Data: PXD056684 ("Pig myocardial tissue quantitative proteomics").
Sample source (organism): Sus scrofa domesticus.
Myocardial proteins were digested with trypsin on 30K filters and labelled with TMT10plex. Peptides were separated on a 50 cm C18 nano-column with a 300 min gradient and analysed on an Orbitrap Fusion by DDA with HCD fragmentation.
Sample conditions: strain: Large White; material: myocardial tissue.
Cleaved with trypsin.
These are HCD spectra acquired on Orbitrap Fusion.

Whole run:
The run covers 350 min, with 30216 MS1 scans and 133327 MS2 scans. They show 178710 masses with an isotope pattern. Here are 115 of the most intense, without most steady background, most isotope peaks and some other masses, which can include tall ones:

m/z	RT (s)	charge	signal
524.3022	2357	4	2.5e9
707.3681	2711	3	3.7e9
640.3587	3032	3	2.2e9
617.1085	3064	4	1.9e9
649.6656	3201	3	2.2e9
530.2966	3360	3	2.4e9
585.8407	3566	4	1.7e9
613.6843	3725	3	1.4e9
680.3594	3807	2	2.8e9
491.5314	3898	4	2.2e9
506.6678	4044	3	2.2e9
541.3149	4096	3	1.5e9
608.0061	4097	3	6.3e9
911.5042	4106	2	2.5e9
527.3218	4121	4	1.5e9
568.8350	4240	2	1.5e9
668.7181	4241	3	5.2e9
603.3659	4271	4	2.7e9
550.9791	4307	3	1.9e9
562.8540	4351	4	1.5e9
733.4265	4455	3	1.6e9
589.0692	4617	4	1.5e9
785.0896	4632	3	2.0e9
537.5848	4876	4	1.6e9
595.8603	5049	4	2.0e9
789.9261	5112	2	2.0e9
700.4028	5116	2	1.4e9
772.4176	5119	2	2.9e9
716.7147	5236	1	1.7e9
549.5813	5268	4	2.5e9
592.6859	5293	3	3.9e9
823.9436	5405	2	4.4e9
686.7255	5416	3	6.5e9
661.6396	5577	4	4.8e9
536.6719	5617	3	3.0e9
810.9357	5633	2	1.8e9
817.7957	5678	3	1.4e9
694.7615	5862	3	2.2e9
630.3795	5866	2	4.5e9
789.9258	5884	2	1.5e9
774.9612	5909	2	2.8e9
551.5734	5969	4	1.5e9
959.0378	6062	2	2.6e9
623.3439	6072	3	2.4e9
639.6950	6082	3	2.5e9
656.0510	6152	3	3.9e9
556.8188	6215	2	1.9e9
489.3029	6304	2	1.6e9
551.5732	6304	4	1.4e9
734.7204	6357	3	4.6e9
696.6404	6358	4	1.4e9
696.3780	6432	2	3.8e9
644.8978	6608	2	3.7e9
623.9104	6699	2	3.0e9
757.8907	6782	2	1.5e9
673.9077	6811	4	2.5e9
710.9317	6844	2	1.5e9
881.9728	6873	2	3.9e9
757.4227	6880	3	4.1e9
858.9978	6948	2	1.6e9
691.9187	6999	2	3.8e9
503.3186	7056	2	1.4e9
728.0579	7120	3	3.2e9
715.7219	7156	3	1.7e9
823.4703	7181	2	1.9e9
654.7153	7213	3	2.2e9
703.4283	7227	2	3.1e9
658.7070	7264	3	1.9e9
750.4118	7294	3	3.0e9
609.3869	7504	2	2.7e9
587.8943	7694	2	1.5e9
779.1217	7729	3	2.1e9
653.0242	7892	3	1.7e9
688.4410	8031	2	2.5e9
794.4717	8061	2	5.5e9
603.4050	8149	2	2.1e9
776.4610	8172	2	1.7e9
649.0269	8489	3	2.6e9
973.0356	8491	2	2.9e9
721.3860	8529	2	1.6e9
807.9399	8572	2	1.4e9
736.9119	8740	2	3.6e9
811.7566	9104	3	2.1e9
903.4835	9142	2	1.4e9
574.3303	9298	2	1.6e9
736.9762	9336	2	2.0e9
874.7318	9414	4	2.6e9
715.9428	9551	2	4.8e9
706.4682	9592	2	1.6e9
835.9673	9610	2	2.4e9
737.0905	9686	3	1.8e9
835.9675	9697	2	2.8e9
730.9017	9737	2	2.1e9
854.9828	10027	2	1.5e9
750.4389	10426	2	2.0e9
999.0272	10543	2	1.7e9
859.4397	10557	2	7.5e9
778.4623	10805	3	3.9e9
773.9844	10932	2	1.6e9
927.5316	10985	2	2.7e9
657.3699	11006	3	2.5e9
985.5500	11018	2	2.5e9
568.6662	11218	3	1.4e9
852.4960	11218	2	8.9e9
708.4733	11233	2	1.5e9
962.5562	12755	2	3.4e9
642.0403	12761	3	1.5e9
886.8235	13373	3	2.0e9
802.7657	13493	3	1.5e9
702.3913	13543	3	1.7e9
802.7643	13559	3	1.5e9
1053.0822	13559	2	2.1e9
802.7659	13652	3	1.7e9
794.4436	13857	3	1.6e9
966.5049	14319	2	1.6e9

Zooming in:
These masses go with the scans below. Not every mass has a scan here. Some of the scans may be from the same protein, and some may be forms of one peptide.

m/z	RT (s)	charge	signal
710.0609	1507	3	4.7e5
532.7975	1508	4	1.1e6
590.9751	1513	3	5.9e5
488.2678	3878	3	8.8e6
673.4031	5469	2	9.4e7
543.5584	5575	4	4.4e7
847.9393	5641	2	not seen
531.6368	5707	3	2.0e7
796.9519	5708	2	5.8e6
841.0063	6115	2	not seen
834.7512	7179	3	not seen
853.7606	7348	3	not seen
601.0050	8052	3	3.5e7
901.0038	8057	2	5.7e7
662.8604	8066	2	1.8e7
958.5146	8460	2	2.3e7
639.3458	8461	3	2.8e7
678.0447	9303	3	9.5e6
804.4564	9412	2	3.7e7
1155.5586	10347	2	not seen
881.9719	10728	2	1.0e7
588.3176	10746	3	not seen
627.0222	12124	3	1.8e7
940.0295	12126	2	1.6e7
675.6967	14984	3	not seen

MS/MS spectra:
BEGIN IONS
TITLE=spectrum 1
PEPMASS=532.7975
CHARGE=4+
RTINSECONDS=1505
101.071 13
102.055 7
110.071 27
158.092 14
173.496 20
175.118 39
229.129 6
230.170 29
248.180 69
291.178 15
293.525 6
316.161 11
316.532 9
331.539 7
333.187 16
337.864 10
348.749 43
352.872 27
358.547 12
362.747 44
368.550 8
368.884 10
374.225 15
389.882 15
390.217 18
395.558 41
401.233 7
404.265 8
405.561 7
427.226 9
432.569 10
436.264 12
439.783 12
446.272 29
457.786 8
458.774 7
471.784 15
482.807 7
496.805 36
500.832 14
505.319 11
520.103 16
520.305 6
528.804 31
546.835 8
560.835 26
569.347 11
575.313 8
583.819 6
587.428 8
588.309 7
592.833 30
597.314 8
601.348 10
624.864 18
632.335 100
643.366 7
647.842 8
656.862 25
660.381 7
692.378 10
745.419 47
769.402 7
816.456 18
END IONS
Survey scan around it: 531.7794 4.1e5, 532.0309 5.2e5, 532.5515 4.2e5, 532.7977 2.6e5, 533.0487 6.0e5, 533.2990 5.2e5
Annotation: y6 (632.34); y7 (745.42); b2^2 (362.75); b6^3 (395.56); y1 (175.12); b5^2 (528.80); b6^2 (592.83); y4 (446.27); tag ion (230.17); b5^3 (352.87); Imm-H (110.07); b7^2 (656.86); y8 (816.46); y3 (333.19); b4^2 (471.78); b3^3 (291.18); y1-17 (158.09); Imm-Q (101.07); b3^2 (436.26); y3-17 (316.16); b8^2 (692.38); b1 (587.43); y5 (575.31); Imm-E (102.06); y2-17 (229.13)
Sequences that fit:
  [+229.1629]-K[+229.1629]HM[+15.9949]ANQQALGELSAR, probability 0.99
From: Laminin subunit beta-2 (LAMB2, A0A8D0Q8X1)

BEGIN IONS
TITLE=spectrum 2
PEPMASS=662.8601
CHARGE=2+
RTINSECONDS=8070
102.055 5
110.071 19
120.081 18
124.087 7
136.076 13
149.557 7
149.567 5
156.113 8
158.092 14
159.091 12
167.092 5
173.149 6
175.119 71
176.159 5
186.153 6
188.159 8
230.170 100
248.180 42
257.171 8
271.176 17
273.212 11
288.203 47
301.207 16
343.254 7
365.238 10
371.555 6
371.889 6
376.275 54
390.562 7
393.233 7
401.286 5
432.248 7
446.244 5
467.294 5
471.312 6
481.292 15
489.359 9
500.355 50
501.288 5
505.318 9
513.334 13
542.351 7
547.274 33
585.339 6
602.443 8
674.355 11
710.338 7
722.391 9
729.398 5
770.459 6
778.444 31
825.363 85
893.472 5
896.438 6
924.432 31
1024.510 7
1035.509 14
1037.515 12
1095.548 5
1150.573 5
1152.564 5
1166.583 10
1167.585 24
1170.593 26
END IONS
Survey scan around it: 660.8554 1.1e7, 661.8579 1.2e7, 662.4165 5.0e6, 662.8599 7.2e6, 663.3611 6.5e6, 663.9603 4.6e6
Annotation: tag ion (230.17); b5 (825.36); y1 (175.12); y4 (500.36); y2 (288.20); b3 (547.27); b6 (924.43); y6 (778.44); y2-17 (271.18); b1 (301.21); y1-17 (158.09); Imm-Y (136.08); b7 (1037.52); a1 (273.21); y8 (1024.51); b2 (432.25); b4 (710.34); a6 (896.44); y7 (893.47); y3 (401.29)
Sequences that fit:
  [+229.1629]-AMDYDVLLR, probability 0.99
From: Laminin subunit beta-2 (LAMB2, A0A8D0Q8X1)

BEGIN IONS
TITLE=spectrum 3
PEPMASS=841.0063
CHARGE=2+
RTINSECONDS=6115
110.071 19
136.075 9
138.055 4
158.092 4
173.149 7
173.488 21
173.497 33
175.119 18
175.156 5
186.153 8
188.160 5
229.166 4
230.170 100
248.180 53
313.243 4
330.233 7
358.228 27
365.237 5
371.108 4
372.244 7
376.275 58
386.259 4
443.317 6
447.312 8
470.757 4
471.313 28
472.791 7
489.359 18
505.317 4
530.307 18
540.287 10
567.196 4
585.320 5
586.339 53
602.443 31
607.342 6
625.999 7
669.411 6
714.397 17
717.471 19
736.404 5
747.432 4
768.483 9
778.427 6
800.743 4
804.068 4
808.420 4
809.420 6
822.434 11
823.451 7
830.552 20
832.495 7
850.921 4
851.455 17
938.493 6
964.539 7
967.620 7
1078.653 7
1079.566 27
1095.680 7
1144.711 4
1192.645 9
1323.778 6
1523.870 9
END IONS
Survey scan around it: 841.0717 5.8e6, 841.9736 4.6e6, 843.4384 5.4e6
Annotation: tag ion (230.17); y1 (376.28); b3 (586.34); y3 (602.44); b2 (471.31); b1 (358.23); b7 (1079.57); y5 (830.55); Imm-H (110.07); y4 (717.47); y2 (489.36); b4 (714.40); b5 (851.46); b7^2 (540.29); b8 (1192.65); y7-17 (1078.65); b6 (964.54); y6 (967.62); precursor-17^2 (832.50); a1 (330.23); y7 (1095.68); a2 (443.32); y9 (1323.78)
Sequences that fit:
  [+229.1629]-QLDQHLDLLK[+229.1629], probability 0.99
From: Laminin subunit beta-2 (LAMB2, A0A8D0Q8X1)

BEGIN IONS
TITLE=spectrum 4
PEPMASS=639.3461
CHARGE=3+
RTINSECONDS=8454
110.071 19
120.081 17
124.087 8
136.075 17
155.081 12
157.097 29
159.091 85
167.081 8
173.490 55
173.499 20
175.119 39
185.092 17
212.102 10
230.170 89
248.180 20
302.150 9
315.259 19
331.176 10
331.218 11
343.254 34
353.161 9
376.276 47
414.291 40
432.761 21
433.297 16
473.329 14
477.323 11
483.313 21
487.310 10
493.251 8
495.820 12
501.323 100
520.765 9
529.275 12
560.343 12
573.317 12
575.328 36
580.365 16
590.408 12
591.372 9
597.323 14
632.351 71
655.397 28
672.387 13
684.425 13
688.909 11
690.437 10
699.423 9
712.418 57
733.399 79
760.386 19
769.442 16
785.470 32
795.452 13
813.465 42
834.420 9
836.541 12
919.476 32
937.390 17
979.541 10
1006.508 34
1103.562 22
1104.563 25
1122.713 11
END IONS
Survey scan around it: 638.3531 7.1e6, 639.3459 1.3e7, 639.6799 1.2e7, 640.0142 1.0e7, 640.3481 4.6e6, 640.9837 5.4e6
Annotation: b3 (501.32); tag ion (230.17); Imm-W (159.09); y7 (733.40); y6 (632.35); b6 (712.42); b7 (813.47); b2 (414.29); y1 (175.12); y5 (575.33); b1 (343.25); y9 (1006.51); a7 (785.47); y8 (919.48); int SP-28 (157.10); b5 (655.40); y10+i (1104.56); y10 (1103.56); b3-18 (483.31); a1 (315.26); int SP (185.09); Imm-F (120.08); b4-18 (580.37); a3 (473.33); b7-18 (795.45); a6 (684.43); int PG (155.08); int PGG (212.10); b9-18 (979.54); int PGF (302.15); int SP-18 (167.08)
Sequences that fit:
  [+229.1629]-LASPGGTPSWTGPGFVR, probability 0.99
From: Laminin subunit beta-2 (LAMB2, A0A8D0Q8X1)

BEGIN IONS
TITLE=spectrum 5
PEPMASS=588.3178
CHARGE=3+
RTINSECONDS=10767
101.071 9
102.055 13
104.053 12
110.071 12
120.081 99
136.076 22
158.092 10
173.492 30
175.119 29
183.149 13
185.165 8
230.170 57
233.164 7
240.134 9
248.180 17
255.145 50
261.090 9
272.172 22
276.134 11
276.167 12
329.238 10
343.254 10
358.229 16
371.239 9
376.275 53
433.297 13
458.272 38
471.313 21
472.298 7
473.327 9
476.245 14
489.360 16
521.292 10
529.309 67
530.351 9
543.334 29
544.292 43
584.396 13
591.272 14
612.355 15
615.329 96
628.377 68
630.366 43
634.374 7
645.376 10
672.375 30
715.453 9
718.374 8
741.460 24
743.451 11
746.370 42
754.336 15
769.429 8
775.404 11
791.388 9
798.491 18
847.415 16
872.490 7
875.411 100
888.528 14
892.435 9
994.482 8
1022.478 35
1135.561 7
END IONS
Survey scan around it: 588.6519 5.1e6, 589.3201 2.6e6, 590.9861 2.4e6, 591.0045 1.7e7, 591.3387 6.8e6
Annotation: b6 (875.41); Imm-F (120.08); b4 (615.33); y6 (628.38); y5 (529.31); tag ion (230.17); y2-17 (255.15); b3 (544.29); b5 (746.37); y4 (458.27); b7 (1022.48); y1 (175.12); y7 (741.46); y2 (272.17); a6 (847.42); y8 (888.53); Imm-E (102.06); Imm-M (104.05); y1-17 (158.09); int ME (261.09); Imm-Q (101.07); y3 (371.24); a5 (718.37); a7 (994.48); b8 (1135.56)
Sequences that fit:
  [+229.1629]-EGQAMEFLVASVPR, probability 0.99
From: Laminin subunit beta-2 (LAMB2, A0A8D0Q8X1)

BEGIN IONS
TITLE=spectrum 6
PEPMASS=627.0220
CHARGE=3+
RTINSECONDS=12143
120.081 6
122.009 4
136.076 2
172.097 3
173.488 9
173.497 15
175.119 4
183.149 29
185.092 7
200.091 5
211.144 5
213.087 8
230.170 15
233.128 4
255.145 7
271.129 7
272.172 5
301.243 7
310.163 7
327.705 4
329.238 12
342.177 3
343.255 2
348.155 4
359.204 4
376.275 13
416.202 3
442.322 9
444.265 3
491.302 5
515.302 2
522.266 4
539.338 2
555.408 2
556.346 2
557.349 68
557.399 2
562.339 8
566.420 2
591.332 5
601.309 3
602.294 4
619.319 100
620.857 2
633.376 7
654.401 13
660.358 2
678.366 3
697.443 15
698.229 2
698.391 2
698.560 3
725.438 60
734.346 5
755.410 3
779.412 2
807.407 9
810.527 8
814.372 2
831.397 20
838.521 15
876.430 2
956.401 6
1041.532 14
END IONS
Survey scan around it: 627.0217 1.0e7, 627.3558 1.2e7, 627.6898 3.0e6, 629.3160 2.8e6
Annotation: y5 (619.32); b3 (557.35); b5 (725.44); int IP-28 (183.15); y7 (831.40); b6 (838.52); a5 (697.44); tag ion (230.17); y9 (1041.53); b4 (654.40); b1 (329.24); b2 (442.32); int DP (213.09); a6 (810.53); y2-17 (255.15); a1 (301.24); int SP (185.09); y5^2 (310.16); int IP (211.14); y6 (734.35); y2 (272.17); int PYS (348.16); y4 (522.27); y1 (175.12); y5-17 (602.29); y3 (359.20); y3-17 (342.18); y5-18 (601.31); y7^2 (416.20); Imm-Y (136.08); b3-18 (539.34); y7-17 (814.37)
Sequences that fit:
  [+229.1629]-VLDPAIPIPDPYSPR, probability 0.99
From: Laminin subunit beta-2 (LAMB2, A0A8D0Q8X1)

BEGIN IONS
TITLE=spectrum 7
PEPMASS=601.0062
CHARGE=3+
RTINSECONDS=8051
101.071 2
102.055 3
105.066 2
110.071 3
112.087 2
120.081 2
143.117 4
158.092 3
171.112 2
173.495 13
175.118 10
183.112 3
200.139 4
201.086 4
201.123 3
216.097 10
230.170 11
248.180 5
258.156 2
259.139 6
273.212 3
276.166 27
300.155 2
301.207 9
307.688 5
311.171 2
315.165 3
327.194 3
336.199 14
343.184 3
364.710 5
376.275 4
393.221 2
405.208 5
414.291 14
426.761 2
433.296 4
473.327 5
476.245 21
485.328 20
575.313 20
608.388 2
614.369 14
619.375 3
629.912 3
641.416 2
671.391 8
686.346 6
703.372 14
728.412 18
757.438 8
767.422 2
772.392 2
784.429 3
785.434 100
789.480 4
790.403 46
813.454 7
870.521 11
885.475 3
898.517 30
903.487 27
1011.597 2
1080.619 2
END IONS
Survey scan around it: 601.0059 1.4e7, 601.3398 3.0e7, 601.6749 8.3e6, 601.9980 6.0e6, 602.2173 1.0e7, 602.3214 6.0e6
Annotation: b7 (785.43); y7 (790.40); b8 (898.52); y8 (903.49); y2 (276.17); y4 (476.25); y5 (575.31); b3 (485.33); b6 (728.41); b2 (414.29); b4 (614.37); y6 (703.37); tag ion (230.17); a8 (870.52); y1 (175.12); int SQ (216.10); b1 (301.21); a7 (757.44); b5 (671.39); y2-17 (259.14); y6-17 (686.35); y3 (405.21); int AE (201.09); int GI-28 (143.12); Imm-E (102.06); int LS (201.12); int SQV (315.17); y8-18 (885.48); y6-18^2 (343.18); int LS-18 (183.11); a1 (273.21); y1-17 (158.09); y7-18 (772.39); y2-18 (258.16); int GI (171.11); b10-18 (1080.62); Imm-Q (101.07); b7-18 (767.42); b9 (1011.60); Imm-R-17 (112.09); int VAE (300.16)
Sequences that fit:
  [+229.1629]-ALAEGGGILSQVAETR, probability 0.99
From: Laminin subunit beta-2 (LAMB2, A0A8D0Q8X1)

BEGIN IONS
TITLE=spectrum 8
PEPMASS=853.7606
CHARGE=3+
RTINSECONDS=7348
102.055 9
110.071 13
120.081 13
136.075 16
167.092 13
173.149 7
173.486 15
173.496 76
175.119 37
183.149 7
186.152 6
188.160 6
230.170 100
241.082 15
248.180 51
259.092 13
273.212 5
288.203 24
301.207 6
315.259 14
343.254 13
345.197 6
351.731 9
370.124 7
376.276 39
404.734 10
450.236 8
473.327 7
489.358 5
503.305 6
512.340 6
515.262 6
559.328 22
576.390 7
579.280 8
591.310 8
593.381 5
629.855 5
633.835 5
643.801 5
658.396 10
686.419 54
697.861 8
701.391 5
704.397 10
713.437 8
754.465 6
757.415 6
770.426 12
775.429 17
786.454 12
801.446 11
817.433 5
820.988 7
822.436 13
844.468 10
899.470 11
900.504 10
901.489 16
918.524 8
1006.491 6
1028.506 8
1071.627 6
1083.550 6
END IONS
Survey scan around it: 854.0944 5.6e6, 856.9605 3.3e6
Annotation: tag ion (230.17); y1 (175.12); b3 (559.33); y7 (775.43); b6 (901.49); a1 (315.26); Imm-F (120.08); Imm-H (110.07); b1 (343.25); b5 (786.45); y6 (704.40); b4 (658.40); Imm-E (102.06); y5 (591.31); b16^2 (1028.51); y9 (1083.55); y7-18 (757.42)
Sequences that fit:
  [+229.1629]-LTDVQDENFNANH[+57.0215]ALSSLER, probability 0.75
From: Laminin subunit beta-2 (LAMB2, A0A8D0Q8X1), if the peptide is right

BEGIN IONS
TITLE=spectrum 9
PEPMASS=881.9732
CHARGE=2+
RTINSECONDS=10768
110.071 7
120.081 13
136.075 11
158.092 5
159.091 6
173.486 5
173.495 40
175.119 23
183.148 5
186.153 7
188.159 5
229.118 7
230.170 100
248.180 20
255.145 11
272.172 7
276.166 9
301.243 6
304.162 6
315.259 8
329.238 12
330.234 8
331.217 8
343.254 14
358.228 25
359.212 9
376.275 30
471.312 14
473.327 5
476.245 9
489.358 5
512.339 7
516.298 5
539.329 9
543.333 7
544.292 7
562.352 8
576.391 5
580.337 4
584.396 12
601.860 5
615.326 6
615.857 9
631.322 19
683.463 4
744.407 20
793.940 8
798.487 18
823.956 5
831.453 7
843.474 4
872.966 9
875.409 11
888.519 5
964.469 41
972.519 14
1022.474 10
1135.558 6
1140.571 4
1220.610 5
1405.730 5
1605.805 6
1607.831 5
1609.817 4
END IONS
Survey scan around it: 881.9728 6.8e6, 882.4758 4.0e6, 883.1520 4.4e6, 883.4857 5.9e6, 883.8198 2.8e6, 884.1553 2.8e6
Same neutral mass as scan 5, at another charge and at about the same time. Shared peaks include scan 5's b3, b4, b6, b7, b8, y1, y2 and y8.
Annotation: tag ion (230.17); y1 (175.12); Imm-F (120.08); y2-17 (255.15); b6 (875.41); b7 (1022.47); precursor-18^2 (872.97); b1 (359.21); a1 (331.22); y2 (272.17); b3 (544.29); b4 (615.33); b8 (1135.56); y1-17 (158.09); a3 (516.30); y8 (888.52)
Sequences that fit:
  [+229.1629]-EGQAMEFLVASVPR, probability 0.99
From: Laminin subunit beta-2 (LAMB2, A0A8D0Q8X1)

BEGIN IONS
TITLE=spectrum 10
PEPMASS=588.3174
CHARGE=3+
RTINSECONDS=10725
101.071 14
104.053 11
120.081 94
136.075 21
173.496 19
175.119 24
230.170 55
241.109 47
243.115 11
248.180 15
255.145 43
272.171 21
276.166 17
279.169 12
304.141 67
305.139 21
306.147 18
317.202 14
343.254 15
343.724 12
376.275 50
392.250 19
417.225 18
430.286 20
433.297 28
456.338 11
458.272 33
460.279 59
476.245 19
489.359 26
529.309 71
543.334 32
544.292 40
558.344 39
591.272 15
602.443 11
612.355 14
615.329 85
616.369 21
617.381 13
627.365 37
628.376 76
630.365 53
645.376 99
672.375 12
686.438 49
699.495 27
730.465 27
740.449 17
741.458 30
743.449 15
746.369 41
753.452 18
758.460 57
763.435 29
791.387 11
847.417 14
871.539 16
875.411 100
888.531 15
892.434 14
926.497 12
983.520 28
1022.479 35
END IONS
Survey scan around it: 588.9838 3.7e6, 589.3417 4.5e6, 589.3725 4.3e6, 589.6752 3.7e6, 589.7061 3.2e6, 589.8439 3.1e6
The same precursor as scan 5. Recurring here: that scan's b7, y1, y2, y4, y5, y6, y7 and y8.
Annotation: b6 (875.41); Imm-F (120.08); b4 (615.33); y6 (628.38); y5 (529.31); tag ion (230.17); y2-17 (255.15); b5 (746.37); b3 (544.29); b7 (1022.48); y4 (458.27); y7 (741.46); y1 (175.12); y2 (272.17); y8 (888.53); a6 (847.42); Imm-Q (101.07); Imm-M (104.05)
Sequences that fit:
  [+229.1629]-EGQAMEFLVASVPR, probability 0.99
From: Laminin subunit beta-2 (LAMB2, A0A8D0Q8X1)

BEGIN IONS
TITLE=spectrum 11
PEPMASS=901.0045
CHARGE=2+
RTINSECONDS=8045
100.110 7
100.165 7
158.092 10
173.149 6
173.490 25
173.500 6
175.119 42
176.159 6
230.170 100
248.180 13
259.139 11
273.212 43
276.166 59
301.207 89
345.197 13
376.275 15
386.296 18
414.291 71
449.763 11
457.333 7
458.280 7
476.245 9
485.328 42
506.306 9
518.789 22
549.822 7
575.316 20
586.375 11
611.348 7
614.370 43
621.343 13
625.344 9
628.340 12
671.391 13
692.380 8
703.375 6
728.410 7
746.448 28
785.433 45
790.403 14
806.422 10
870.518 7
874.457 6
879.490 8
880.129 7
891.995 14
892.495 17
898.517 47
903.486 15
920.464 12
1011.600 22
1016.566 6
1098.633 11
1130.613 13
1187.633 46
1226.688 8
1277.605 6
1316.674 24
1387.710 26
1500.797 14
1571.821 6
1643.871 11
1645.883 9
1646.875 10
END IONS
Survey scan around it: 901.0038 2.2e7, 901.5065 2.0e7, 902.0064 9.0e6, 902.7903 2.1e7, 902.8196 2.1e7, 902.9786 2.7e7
The same neutral mass as scan 7, at another charge and at about the same time. Recurring here: scan 7's b9, y1, y2, y4, y5, y6, y7 and y8.
Annotation: tag ion (230.17); b1 (301.21); b2 (414.29); y2 (276.17); b8 (898.52); y12 (1187.63); b7 (785.43); b4 (614.37); a1 (273.21); b3 (485.33); y1 (175.12); y14 (1387.71); y13 (1316.67); b9 (1011.60); y5 (575.32); a2 (386.30); precursor-17^2 (892.50); y8 (903.49); y7 (790.40); y15 (1500.80); precursor-18^2 (892.00); b5 (671.39); y11 (1130.61); b10 (1098.63); a4 (586.38); y2-17 (259.14); y1-17 (158.09); y4 (476.25); b11 (1226.69); a8 (870.52); a3 (457.33); b6 (728.41); y9 (1016.57); y6 (703.38)
Sequences that fit:
  [+229.1629]-ALAEGGGILSQVAETR, probability 0.99
From: Laminin subunit beta-2 (LAMB2, A0A8D0Q8X1)

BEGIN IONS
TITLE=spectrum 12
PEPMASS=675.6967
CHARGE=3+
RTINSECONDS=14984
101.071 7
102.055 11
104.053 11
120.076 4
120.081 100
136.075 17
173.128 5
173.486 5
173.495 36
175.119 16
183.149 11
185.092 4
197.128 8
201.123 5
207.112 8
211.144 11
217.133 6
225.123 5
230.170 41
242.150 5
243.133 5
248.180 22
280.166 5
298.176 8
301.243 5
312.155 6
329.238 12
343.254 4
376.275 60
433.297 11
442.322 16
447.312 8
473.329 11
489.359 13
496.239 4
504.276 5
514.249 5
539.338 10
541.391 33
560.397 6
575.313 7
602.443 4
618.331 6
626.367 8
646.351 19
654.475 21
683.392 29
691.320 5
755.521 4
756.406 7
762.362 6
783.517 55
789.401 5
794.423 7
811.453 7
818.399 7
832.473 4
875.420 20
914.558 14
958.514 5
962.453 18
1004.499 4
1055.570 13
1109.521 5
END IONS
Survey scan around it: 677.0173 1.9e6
Annotation: Imm-F (120.08); b5 (783.52); tag ion (230.17); b3 (541.39); b4 (654.48); y9 (875.42); y6 (646.35); y10 (962.45); b2 (442.32); y1 (175.12); b6 (914.56); b1 (329.24); Imm-E (102.06); Imm-M (104.05); y8 (818.40); y5 (575.31); int LE (243.13); int SL-28 (173.13); int LE-18 (225.12); y4 (504.28); int SL (201.12); a1 (301.24); y11 (1109.52); a5 (755.52)
Sequences that fit:
  [+229.1629]-VLVLEMFSGGDAASLER selected as M+2, probability 0.99
From: Laminin subunit beta-2 (LAMB2, A0A8D0Q8X1)

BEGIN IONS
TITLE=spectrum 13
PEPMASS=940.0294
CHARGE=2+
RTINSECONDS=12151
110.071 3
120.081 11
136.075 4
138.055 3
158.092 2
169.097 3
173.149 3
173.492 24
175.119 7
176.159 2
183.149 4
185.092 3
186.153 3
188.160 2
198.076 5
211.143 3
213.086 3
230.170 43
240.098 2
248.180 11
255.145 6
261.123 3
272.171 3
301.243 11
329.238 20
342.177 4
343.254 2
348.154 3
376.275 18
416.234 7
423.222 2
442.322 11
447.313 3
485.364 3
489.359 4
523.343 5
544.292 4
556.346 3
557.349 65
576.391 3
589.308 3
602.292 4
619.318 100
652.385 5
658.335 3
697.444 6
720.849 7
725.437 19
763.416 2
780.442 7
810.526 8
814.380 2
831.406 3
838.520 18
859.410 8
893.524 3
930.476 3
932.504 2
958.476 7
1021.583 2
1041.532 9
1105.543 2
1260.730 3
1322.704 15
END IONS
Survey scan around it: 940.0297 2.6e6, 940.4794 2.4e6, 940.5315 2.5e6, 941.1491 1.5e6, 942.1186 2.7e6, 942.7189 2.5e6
The same neutral mass as scan 6, at another charge and at about the same time. The peaks in common include scan 6's b2, b3, b5, b6, y1, y2, y5 and y9.
Annotation: y5 (619.32); b3 (557.35); tag ion (230.17); b1 (329.24); b5 (725.44); b6 (838.52); y12 (1322.70); b2 (442.32); a1 (301.24); y9 (1041.53); a6 (810.53); y1 (175.12); y2-17 (255.15); a5 (697.44); y3-17 (342.18); y5-17 (602.29); int IP-28 (183.15); Imm-Y (136.08); int IP (211.14); b10 (1260.73); y2 (272.17); int PA (169.10); int DP (213.09); int SP (185.09); int PYS (348.15); int PY (261.12); y1-17 (158.09); int PIPD (423.22)
Sequences that fit:
  [+229.1629]-VLDPAIPIPDPYSPR, probability 0.99
From: Laminin subunit beta-2 (LAMB2, A0A8D0Q8X1)

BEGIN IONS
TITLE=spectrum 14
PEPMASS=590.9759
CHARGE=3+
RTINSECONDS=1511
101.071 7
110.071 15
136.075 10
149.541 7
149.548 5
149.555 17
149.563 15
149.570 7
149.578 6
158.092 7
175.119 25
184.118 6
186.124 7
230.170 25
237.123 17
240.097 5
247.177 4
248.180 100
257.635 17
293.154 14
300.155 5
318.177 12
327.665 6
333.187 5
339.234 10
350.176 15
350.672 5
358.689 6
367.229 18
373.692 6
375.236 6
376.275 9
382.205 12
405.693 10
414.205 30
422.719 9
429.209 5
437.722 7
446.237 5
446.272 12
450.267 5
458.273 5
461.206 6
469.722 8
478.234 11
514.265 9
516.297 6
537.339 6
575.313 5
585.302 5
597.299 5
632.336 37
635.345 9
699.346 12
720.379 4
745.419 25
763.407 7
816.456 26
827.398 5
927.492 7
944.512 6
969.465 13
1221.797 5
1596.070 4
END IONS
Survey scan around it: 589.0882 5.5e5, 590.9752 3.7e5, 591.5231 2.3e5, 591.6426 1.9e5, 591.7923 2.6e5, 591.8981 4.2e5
Against scan 1, this peptide measures about 357.26 Da lighter. Shared peaks include that scan's y1, y3, y4, y5, y6, y7 and y8. Shifted by that mass, divided by the ion's charge: scan 1's b2^2 to 184.12 (b1^2 here), b3^2 to 257.64 (b2^2 here), b4^2 to 293.15 (b3^2 here), b5^2 to 350.18 (b4^2 here), b6^2 to 414.21 (b5^2 here).
Annotation: y6 (632.34); b5^2 (414.21); y8 (816.46); y1 (175.12); y7 (745.42); tag ion (230.17); b1 (367.23); b2^2 (257.64); b4^2 (350.18); Imm-H (110.07); b3^2 (293.15); b4 (699.35); y4 (446.27); b6^2 (478.23); b5-17^2 (405.69); a1 (339.23); b4-64 (635.35); b2 (514.27); b6-17^2 (469.72); Imm-Q (101.07); y9-17 (927.49); b5-64 (763.41); y1-17 (158.09); b1^2 (184.12); y9 (944.51); b2-64 (450.27); int LGE (300.16); y3 (333.19); b3 (585.30); b5 (827.40); y5 (575.31)
Sequences that fit:
  [+229.1629]-HM[+15.9949]ANQQALGELSAR, probability 0.99
From: Laminin subunit beta-2 (LAMB2, A0A8D0Q8X1)

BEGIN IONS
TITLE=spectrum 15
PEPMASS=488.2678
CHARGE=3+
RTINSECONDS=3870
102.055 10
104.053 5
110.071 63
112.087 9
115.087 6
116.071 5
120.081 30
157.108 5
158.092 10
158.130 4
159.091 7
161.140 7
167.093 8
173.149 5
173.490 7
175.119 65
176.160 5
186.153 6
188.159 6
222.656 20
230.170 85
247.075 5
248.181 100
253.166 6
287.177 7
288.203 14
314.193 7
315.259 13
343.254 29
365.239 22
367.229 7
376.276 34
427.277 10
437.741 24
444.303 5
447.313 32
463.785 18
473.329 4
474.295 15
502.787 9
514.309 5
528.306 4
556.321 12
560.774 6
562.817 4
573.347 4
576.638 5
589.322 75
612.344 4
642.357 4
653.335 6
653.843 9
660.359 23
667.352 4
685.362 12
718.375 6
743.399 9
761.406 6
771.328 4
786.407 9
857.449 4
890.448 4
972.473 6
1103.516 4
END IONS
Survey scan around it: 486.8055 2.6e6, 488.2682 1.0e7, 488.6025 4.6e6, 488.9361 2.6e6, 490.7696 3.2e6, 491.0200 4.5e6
Annotation: tag ion (230.17); b3 (589.32); y1 (175.12); b1 (343.25); y7^2 (437.74); b4 (660.36); y3^2 (222.66); b2 (474.30); a1 (315.26); y5-17 (685.36); y4-17 (556.32); y3-17 (427.28); y1-17 (158.09); Imm-E (102.06); b5-18 (743.40); Imm-R-17 (112.09); y6-17 (786.41); y2-17 (314.19); y4^2 (287.18); y8-17 (972.47); y9^2 (560.77); b5 (761.41); Imm-M (104.05); int MD (247.08); y3 (444.30); y1-18 (157.11); y7-17 (857.45); b6 (890.45); y9-17 (1103.52); y4 (573.35)
Sequences that fit:
  [+229.1629]-LMDATEELRR, probability 0.99
From: Laminin subunit beta-2 (LAMB2, A0A8D0Q8X1)

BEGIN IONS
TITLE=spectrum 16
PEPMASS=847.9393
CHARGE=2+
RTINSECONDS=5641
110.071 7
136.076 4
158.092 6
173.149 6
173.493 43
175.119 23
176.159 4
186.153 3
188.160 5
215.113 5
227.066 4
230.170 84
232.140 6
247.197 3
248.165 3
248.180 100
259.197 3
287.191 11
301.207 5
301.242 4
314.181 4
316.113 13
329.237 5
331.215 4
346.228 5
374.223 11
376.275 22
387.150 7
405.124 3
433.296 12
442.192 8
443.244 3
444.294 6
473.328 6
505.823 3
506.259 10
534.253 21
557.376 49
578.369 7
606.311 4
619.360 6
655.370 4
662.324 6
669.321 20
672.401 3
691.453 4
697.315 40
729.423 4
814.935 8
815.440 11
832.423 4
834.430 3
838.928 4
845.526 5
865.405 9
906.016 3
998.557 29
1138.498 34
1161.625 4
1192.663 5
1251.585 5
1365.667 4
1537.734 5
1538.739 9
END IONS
Annotation: tag ion (230.17); y5 (557.38); b4 (697.32); b9 (1138.50); y10 (998.56); y1 (175.12); b3 (534.25); a4 (669.32); b2 (374.22); b1 (287.19); a3 (506.26); b6 (865.41); int PATGD (442.19); y1-17 (158.09); y2 (232.14); y4 (444.29); a2 (346.23); b10 (1251.59); y2-17 (215.11); y11 (1161.63); precursor-18^2 (838.93); y3-17 (314.18); y7 (729.42); y6-17 (655.37); Imm-Y (136.08); y6 (672.40); a1 (259.20)
Sequences that fit:
  [+229.1629]-GSC[+57.0215]YPATGDLLVGR, probability 0.99
From: Laminin subunit beta-2 (LAMB2, A0A8D0Q8X1)

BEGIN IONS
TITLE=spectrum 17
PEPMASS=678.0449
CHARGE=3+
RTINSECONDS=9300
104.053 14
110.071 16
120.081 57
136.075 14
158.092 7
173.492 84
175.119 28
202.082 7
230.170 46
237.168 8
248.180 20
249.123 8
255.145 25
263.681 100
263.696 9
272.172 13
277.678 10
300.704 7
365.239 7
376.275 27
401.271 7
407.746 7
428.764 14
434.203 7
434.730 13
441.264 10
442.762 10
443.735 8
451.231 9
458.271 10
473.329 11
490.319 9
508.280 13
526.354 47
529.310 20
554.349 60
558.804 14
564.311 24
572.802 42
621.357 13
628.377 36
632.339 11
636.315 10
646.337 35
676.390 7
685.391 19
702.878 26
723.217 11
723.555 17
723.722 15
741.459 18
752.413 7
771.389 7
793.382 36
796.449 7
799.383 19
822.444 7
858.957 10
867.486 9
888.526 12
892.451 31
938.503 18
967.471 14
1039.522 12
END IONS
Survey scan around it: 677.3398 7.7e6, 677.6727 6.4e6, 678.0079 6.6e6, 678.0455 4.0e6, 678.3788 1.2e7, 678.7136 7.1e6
Against scan 9, the neutral mass is about 269.18 Da heavier. The peaks in common include that scan's y1, y2 and y8.
Annotation: Imm-F (120.08); tag ion (230.17); b8^2 (572.80); y6 (628.38); b9^2 (646.34); y1 (175.12); b10^2 (702.88); y2-17 (255.15); y5 (529.31); y7 (741.46); Imm-M (104.05); b7^2 (508.28); y2 (272.17); y8 (888.53); y4 (458.27); b6^2 (442.76); b6-17 (867.49); y1-17 (158.09); b11^2 (752.41); b13-18^2 (822.44); b5-17 (796.45)
Sequences that fit:
  [+229.1629]-LREGQAMEFLVASVPR, probability 0.99
From: Laminin subunit beta-2 (LAMB2, A0A8D0Q8X1)
Likely also present: [+229.1629]-YEGGYPALTEVMNK[+229.1629] [z=3] - y1 (376.28); y2 (490.32); y3 (621.36); b4 (636.32); b5 (799.38); b7 (967.47)

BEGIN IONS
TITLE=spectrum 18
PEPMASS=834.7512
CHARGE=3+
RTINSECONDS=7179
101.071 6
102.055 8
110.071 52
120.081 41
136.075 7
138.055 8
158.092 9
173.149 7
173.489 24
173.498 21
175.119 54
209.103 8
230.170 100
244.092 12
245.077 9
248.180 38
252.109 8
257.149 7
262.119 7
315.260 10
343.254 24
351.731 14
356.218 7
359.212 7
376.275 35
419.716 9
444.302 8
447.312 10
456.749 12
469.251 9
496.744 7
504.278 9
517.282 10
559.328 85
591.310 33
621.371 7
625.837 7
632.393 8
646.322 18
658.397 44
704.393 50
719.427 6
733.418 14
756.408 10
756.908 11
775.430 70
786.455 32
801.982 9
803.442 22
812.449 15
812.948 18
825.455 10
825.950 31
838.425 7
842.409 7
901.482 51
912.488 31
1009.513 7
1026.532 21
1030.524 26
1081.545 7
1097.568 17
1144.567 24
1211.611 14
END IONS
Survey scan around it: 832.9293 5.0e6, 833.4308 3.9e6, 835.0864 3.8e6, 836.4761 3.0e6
Annotation: tag ion (230.17); b3 (559.33); y7 (775.43); y1 (175.12); Imm-H (110.07); b6 (901.48); y6 (704.39); b4 (658.40); Imm-F (120.08); y5 (591.31); b5 (786.46); y8 (912.49); b7 (1030.52); b1 (343.25); b8 (1144.57); y9 (1026.53); y10 (1097.57); y11 (1211.61); y8^2 (456.75); int QD (244.09); a1 (315.26); y1-17 (158.09); int DE (245.08); y4 (504.28); Imm-E (102.06); int HA (209.10); int NH (252.11); b2 (444.30); int NF (262.12); y9-17 (1009.51); Imm-Q (101.07)
Sequences that fit:
  [+229.1629]-LTDVQDENFNANHALSSLER, probability 0.99
From: Laminin subunit beta-2 (LAMB2, A0A8D0Q8X1)

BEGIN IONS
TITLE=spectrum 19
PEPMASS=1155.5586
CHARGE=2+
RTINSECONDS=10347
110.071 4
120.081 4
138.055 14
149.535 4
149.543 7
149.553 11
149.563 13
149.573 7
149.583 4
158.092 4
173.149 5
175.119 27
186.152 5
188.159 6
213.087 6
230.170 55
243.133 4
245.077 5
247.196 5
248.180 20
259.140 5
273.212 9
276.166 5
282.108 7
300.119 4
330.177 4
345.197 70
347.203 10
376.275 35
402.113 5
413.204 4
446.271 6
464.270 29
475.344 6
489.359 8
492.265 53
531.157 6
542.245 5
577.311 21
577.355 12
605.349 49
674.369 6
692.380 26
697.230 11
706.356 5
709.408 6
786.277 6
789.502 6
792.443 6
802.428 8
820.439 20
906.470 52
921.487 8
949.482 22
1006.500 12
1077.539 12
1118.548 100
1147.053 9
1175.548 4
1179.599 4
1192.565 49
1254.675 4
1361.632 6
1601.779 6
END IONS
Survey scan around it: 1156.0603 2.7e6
Annotation: y10 (1118.55); b1 (345.20); tag ion (230.17); b2 (492.27); y8 (906.47); b9 (1192.57); b3 (605.35); a2 (464.27); y1 (175.12); b4 (692.38); b6 (949.48); y5 (577.31); b5 (820.44); b8 (1077.54); a3 (577.36); b7 (1006.50); y3 (347.20); precursor-17^2 (1147.05); b5-18 (802.43); a6 (921.49); int PDS-18 (282.11); y4 (446.27); y13 (1361.63); int DP (213.09); a5 (792.44); b4-18 (674.37); y2 (276.17); int PDSIE (542.25); y6 (706.36); y2-17 (259.14); int IE (243.13); int PDSI (413.20); y1-17 (158.09); Imm-F (120.08); int PDS (300.12); b9-17 (1175.55); y3-17 (330.18)
Sequences that fit:
  [+229.1629]-DFLSQEGADPDSIEMVATR, probability 0.99
From: Laminin subunit beta-2 (LAMB2, A0A8D0Q8X1)

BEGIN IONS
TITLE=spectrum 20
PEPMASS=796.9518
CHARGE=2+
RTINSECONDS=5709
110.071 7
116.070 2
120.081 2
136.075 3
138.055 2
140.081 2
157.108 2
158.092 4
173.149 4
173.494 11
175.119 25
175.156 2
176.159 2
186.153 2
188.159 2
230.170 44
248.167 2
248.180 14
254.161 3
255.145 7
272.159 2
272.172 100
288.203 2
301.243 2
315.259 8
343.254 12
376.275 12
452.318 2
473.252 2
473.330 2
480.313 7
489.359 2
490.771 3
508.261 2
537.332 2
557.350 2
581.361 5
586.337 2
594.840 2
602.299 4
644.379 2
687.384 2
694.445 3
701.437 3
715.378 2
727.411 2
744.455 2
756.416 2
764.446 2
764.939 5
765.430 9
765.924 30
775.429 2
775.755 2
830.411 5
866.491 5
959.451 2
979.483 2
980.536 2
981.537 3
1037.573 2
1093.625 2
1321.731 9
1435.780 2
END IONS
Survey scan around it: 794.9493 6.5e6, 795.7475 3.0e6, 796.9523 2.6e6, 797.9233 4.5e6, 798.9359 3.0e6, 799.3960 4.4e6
Annotation: y2 (272.17); tag ion (230.17); y1 (175.12); b1 (343.25); b10 (1321.73); a1 (315.26); Imm-H (110.07); y2-17 (255.15); b2 (480.31); b3 (581.36); b6 (866.49); y1-17 (158.09); y2-18 (254.16); b7^2 (490.77); b4 (694.45); b7+i (981.54); b7 (980.54); b8 (1093.63); a2 (452.32); int TLG (272.16); y6 (727.41); y1-18 (157.11)
Sequences that fit:
  [+229.1629]-LHTLGDNLLDPR, probability 0.99
From: Laminin subunit beta-2 (LAMB2, A0A8D0Q8X1)
Likely also present: [+229.1629]-NEEIDEM[+15.9949]IK[+229.1629] [z=2] - y1 (376.28); b2 (473.25); y2 (489.36); b3 (602.30); b4 (715.38); b5 (830.41); b6 (959.45)

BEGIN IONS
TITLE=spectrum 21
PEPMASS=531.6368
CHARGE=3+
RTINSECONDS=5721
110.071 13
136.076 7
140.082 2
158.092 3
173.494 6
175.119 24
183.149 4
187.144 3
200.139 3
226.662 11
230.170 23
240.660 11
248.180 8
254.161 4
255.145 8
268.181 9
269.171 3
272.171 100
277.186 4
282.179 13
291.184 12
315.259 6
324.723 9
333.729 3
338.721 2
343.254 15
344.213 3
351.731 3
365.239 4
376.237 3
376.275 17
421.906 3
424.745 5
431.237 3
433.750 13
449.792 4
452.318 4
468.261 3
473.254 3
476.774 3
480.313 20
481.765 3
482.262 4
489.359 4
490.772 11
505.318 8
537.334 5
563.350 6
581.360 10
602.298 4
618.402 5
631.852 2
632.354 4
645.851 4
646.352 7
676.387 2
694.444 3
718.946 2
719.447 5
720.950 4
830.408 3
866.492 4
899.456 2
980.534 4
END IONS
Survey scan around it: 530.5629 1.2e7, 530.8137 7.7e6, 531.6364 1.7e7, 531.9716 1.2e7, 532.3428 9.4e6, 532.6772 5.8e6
The same neutral mass as scan 20, in a different charge state and at about the same time. Shared peaks include that scan's b2, b3, b4, b6, b7, b7^2, y1 and y2.
Annotation: y2 (272.17); y1 (175.12); tag ion (230.17); b2 (480.31); b1 (343.25); b6^2 (433.75); Imm-H (110.07); b3-18^2 (282.18); b3^2 (291.18); b2^2 (240.66); b7^2 (490.77); b3 (581.36); y2-17 (255.15); a1 (315.26); b3-18 (563.35); b6-18^2 (424.75); b6 (866.49); b7 (980.53); y2-18 (254.16); b7-17^2 (482.26); a2 (452.32); b7-18^2 (481.77); b5^2 (376.24); y1-17 (158.09); b4 (694.44); y8 (899.46); b4-18^2 (338.72)
Sequences that fit:
  [+229.1629]-LHTLGDNLLDPR, probability 0.99
From: Laminin subunit beta-2 (LAMB2, A0A8D0Q8X1)

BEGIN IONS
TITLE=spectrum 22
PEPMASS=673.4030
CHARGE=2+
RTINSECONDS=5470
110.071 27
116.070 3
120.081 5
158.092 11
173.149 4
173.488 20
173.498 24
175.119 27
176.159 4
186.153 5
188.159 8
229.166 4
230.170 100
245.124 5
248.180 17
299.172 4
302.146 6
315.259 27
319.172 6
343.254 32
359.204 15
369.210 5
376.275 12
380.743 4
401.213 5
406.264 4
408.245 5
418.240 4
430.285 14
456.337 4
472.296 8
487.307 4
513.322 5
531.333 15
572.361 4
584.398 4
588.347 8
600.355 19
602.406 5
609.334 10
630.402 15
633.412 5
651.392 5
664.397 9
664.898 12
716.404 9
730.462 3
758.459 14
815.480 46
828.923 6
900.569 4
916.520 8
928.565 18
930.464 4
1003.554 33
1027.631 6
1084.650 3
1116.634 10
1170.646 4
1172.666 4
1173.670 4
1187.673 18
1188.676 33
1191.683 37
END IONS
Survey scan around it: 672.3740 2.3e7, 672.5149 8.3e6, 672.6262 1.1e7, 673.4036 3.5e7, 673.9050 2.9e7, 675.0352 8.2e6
Annotation: tag ion (230.17); b6 (815.48); y10 (1003.55); b1 (343.25); a1 (315.26); y1 (175.12); b7 (928.57); b3 (531.33); b4 (630.40); b5 (758.46); b2 (430.29); precursor-18^2+i (664.90); y1-17 (158.09); precursor-18^2 (664.40); y7 (716.40); y6 (588.35); y9 (916.52); y3-17 (302.15); y3 (319.17); b8 (1027.63); y4-17 (401.21); b3-18 (513.32); a4 (602.41); y2-17 (245.12); int QGI (299.17); y4 (418.24); a7 (900.57); b9 (1084.65); a5 (730.46)
Sequences that fit:
  [+229.1629]-LSTVQGIVGSR, probability 0.99
From: Laminin subunit beta-2 (LAMB2, A0A8D0Q8X1)

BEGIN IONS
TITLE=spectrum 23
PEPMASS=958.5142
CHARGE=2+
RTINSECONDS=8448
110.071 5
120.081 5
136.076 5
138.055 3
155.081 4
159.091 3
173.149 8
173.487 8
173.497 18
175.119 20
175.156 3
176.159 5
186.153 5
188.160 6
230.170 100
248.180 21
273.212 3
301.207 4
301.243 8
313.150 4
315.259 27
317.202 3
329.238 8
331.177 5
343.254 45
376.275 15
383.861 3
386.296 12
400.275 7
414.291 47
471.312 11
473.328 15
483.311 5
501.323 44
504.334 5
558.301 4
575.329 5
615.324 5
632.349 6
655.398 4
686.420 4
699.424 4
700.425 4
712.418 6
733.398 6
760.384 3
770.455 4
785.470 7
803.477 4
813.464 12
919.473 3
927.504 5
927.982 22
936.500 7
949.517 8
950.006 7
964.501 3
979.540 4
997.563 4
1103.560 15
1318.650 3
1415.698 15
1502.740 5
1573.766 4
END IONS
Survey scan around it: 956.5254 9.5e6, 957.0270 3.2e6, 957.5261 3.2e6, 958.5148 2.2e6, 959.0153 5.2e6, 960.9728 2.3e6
Same neutral mass as scan 4, at another charge and at about the same time. Shared peaks include that scan's b6, b7, y1, y5, y6, y7, y8 and y10.
Annotation: tag ion (230.17); b2 (414.29); b1 (343.25); b3 (501.32); a1 (315.26); y1 (175.12); a3 (473.33); y10 (1103.56); y14 (1415.70); a2 (386.30); b7 (813.46); precursor-17^2 (950.01); a7 (785.47); y7 (733.40); b6 (712.42); y6 (632.35); Imm-F (120.08); b3-18 (483.31); y5 (575.33); y6-17 (615.32); y15 (1502.74); y5-17 (558.30); int PG (155.08); y16 (1573.77); int ASPG (313.15); b5 (655.40); b9-18 (979.54); y8 (919.47); Imm-W (159.09); y13 (1318.65)
Sequences that fit:
  [+229.1629]-LASPGGTPSWTGPGFVR, probability 0.99
From: Laminin subunit beta-2 (LAMB2, A0A8D0Q8X1)

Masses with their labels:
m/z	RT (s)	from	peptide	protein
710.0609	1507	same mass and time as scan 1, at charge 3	[+229.1629]-K[+229.1629]HM[+15.9949]ANQQALGELSAR	LAMB2
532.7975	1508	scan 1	[+229.1629]-K[+229.1629]HM[+15.9949]ANQQALGELSAR	LAMB2
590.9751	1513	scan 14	[+229.1629]-HM[+15.9949]ANQQALGELSAR	LAMB2
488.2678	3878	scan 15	[+229.1629]-LMDATEELRR	LAMB2
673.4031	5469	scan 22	[+229.1629]-LSTVQGIVGSR	LAMB2
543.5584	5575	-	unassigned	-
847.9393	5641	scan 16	[+229.1629]-GSC[+57.0215]YPATGDLLVGR	LAMB2
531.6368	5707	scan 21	[+229.1629]-LHTLGDNLLDPR	LAMB2
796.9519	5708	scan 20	[+229.1629]-LHTLGDNLLDPR	LAMB2
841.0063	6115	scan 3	[+229.1629]-QLDQHLDLLK[+229.1629]	LAMB2
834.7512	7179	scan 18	[+229.1629]-LTDVQDENFNANHALSSLER	LAMB2
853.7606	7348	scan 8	[+229.1629]-LTDVQDENFNANH[+57.0215]ALSSLER (uncertain)	LAMB2, if the peptide is right
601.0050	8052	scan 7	[+229.1629]-ALAEGGGILSQVAETR	LAMB2
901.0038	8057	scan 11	[+229.1629]-ALAEGGGILSQVAETR	LAMB2
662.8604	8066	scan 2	[+229.1629]-AMDYDVLLR	LAMB2
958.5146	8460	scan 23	[+229.1629]-LASPGGTPSWTGPGFVR	LAMB2
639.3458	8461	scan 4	[+229.1629]-LASPGGTPSWTGPGFVR	LAMB2
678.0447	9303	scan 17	[+229.1629]-LREGQAMEFLVASVPR	LAMB2
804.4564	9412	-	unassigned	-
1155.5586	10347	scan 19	[+229.1629]-DFLSQEGADPDSIEMVATR	LAMB2
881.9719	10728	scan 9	[+229.1629]-EGQAMEFLVASVPR	LAMB2
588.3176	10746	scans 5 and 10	[+229.1629]-EGQAMEFLVASVPR	LAMB2
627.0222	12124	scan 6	[+229.1629]-VLDPAIPIPDPYSPR	LAMB2
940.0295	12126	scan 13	[+229.1629]-VLDPAIPIPDPYSPR	LAMB2
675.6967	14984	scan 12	[+229.1629]-VLVLEMFSGGDAASLER selected as M+2	LAMB2

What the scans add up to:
- Scans 1, 2, 3, 4, 5, 6, 7, 9, 10, 11, 12, 13, 14, 15, 16, 17, 18, 19, 20, 21, 22 and 23: 16 peptides of Laminin subunit beta-2 (LAMB2, A0A8D0Q8X1). These scans cover residues 128-141, 304-318, 335-346, 668-709, 807-823, 1326-1336, 1346-1355, 1371-1390, 1401-1410, 1470-1484, 1554-1569 and 1609-1627 of its 1886 residues. Scan 8 may belong here too.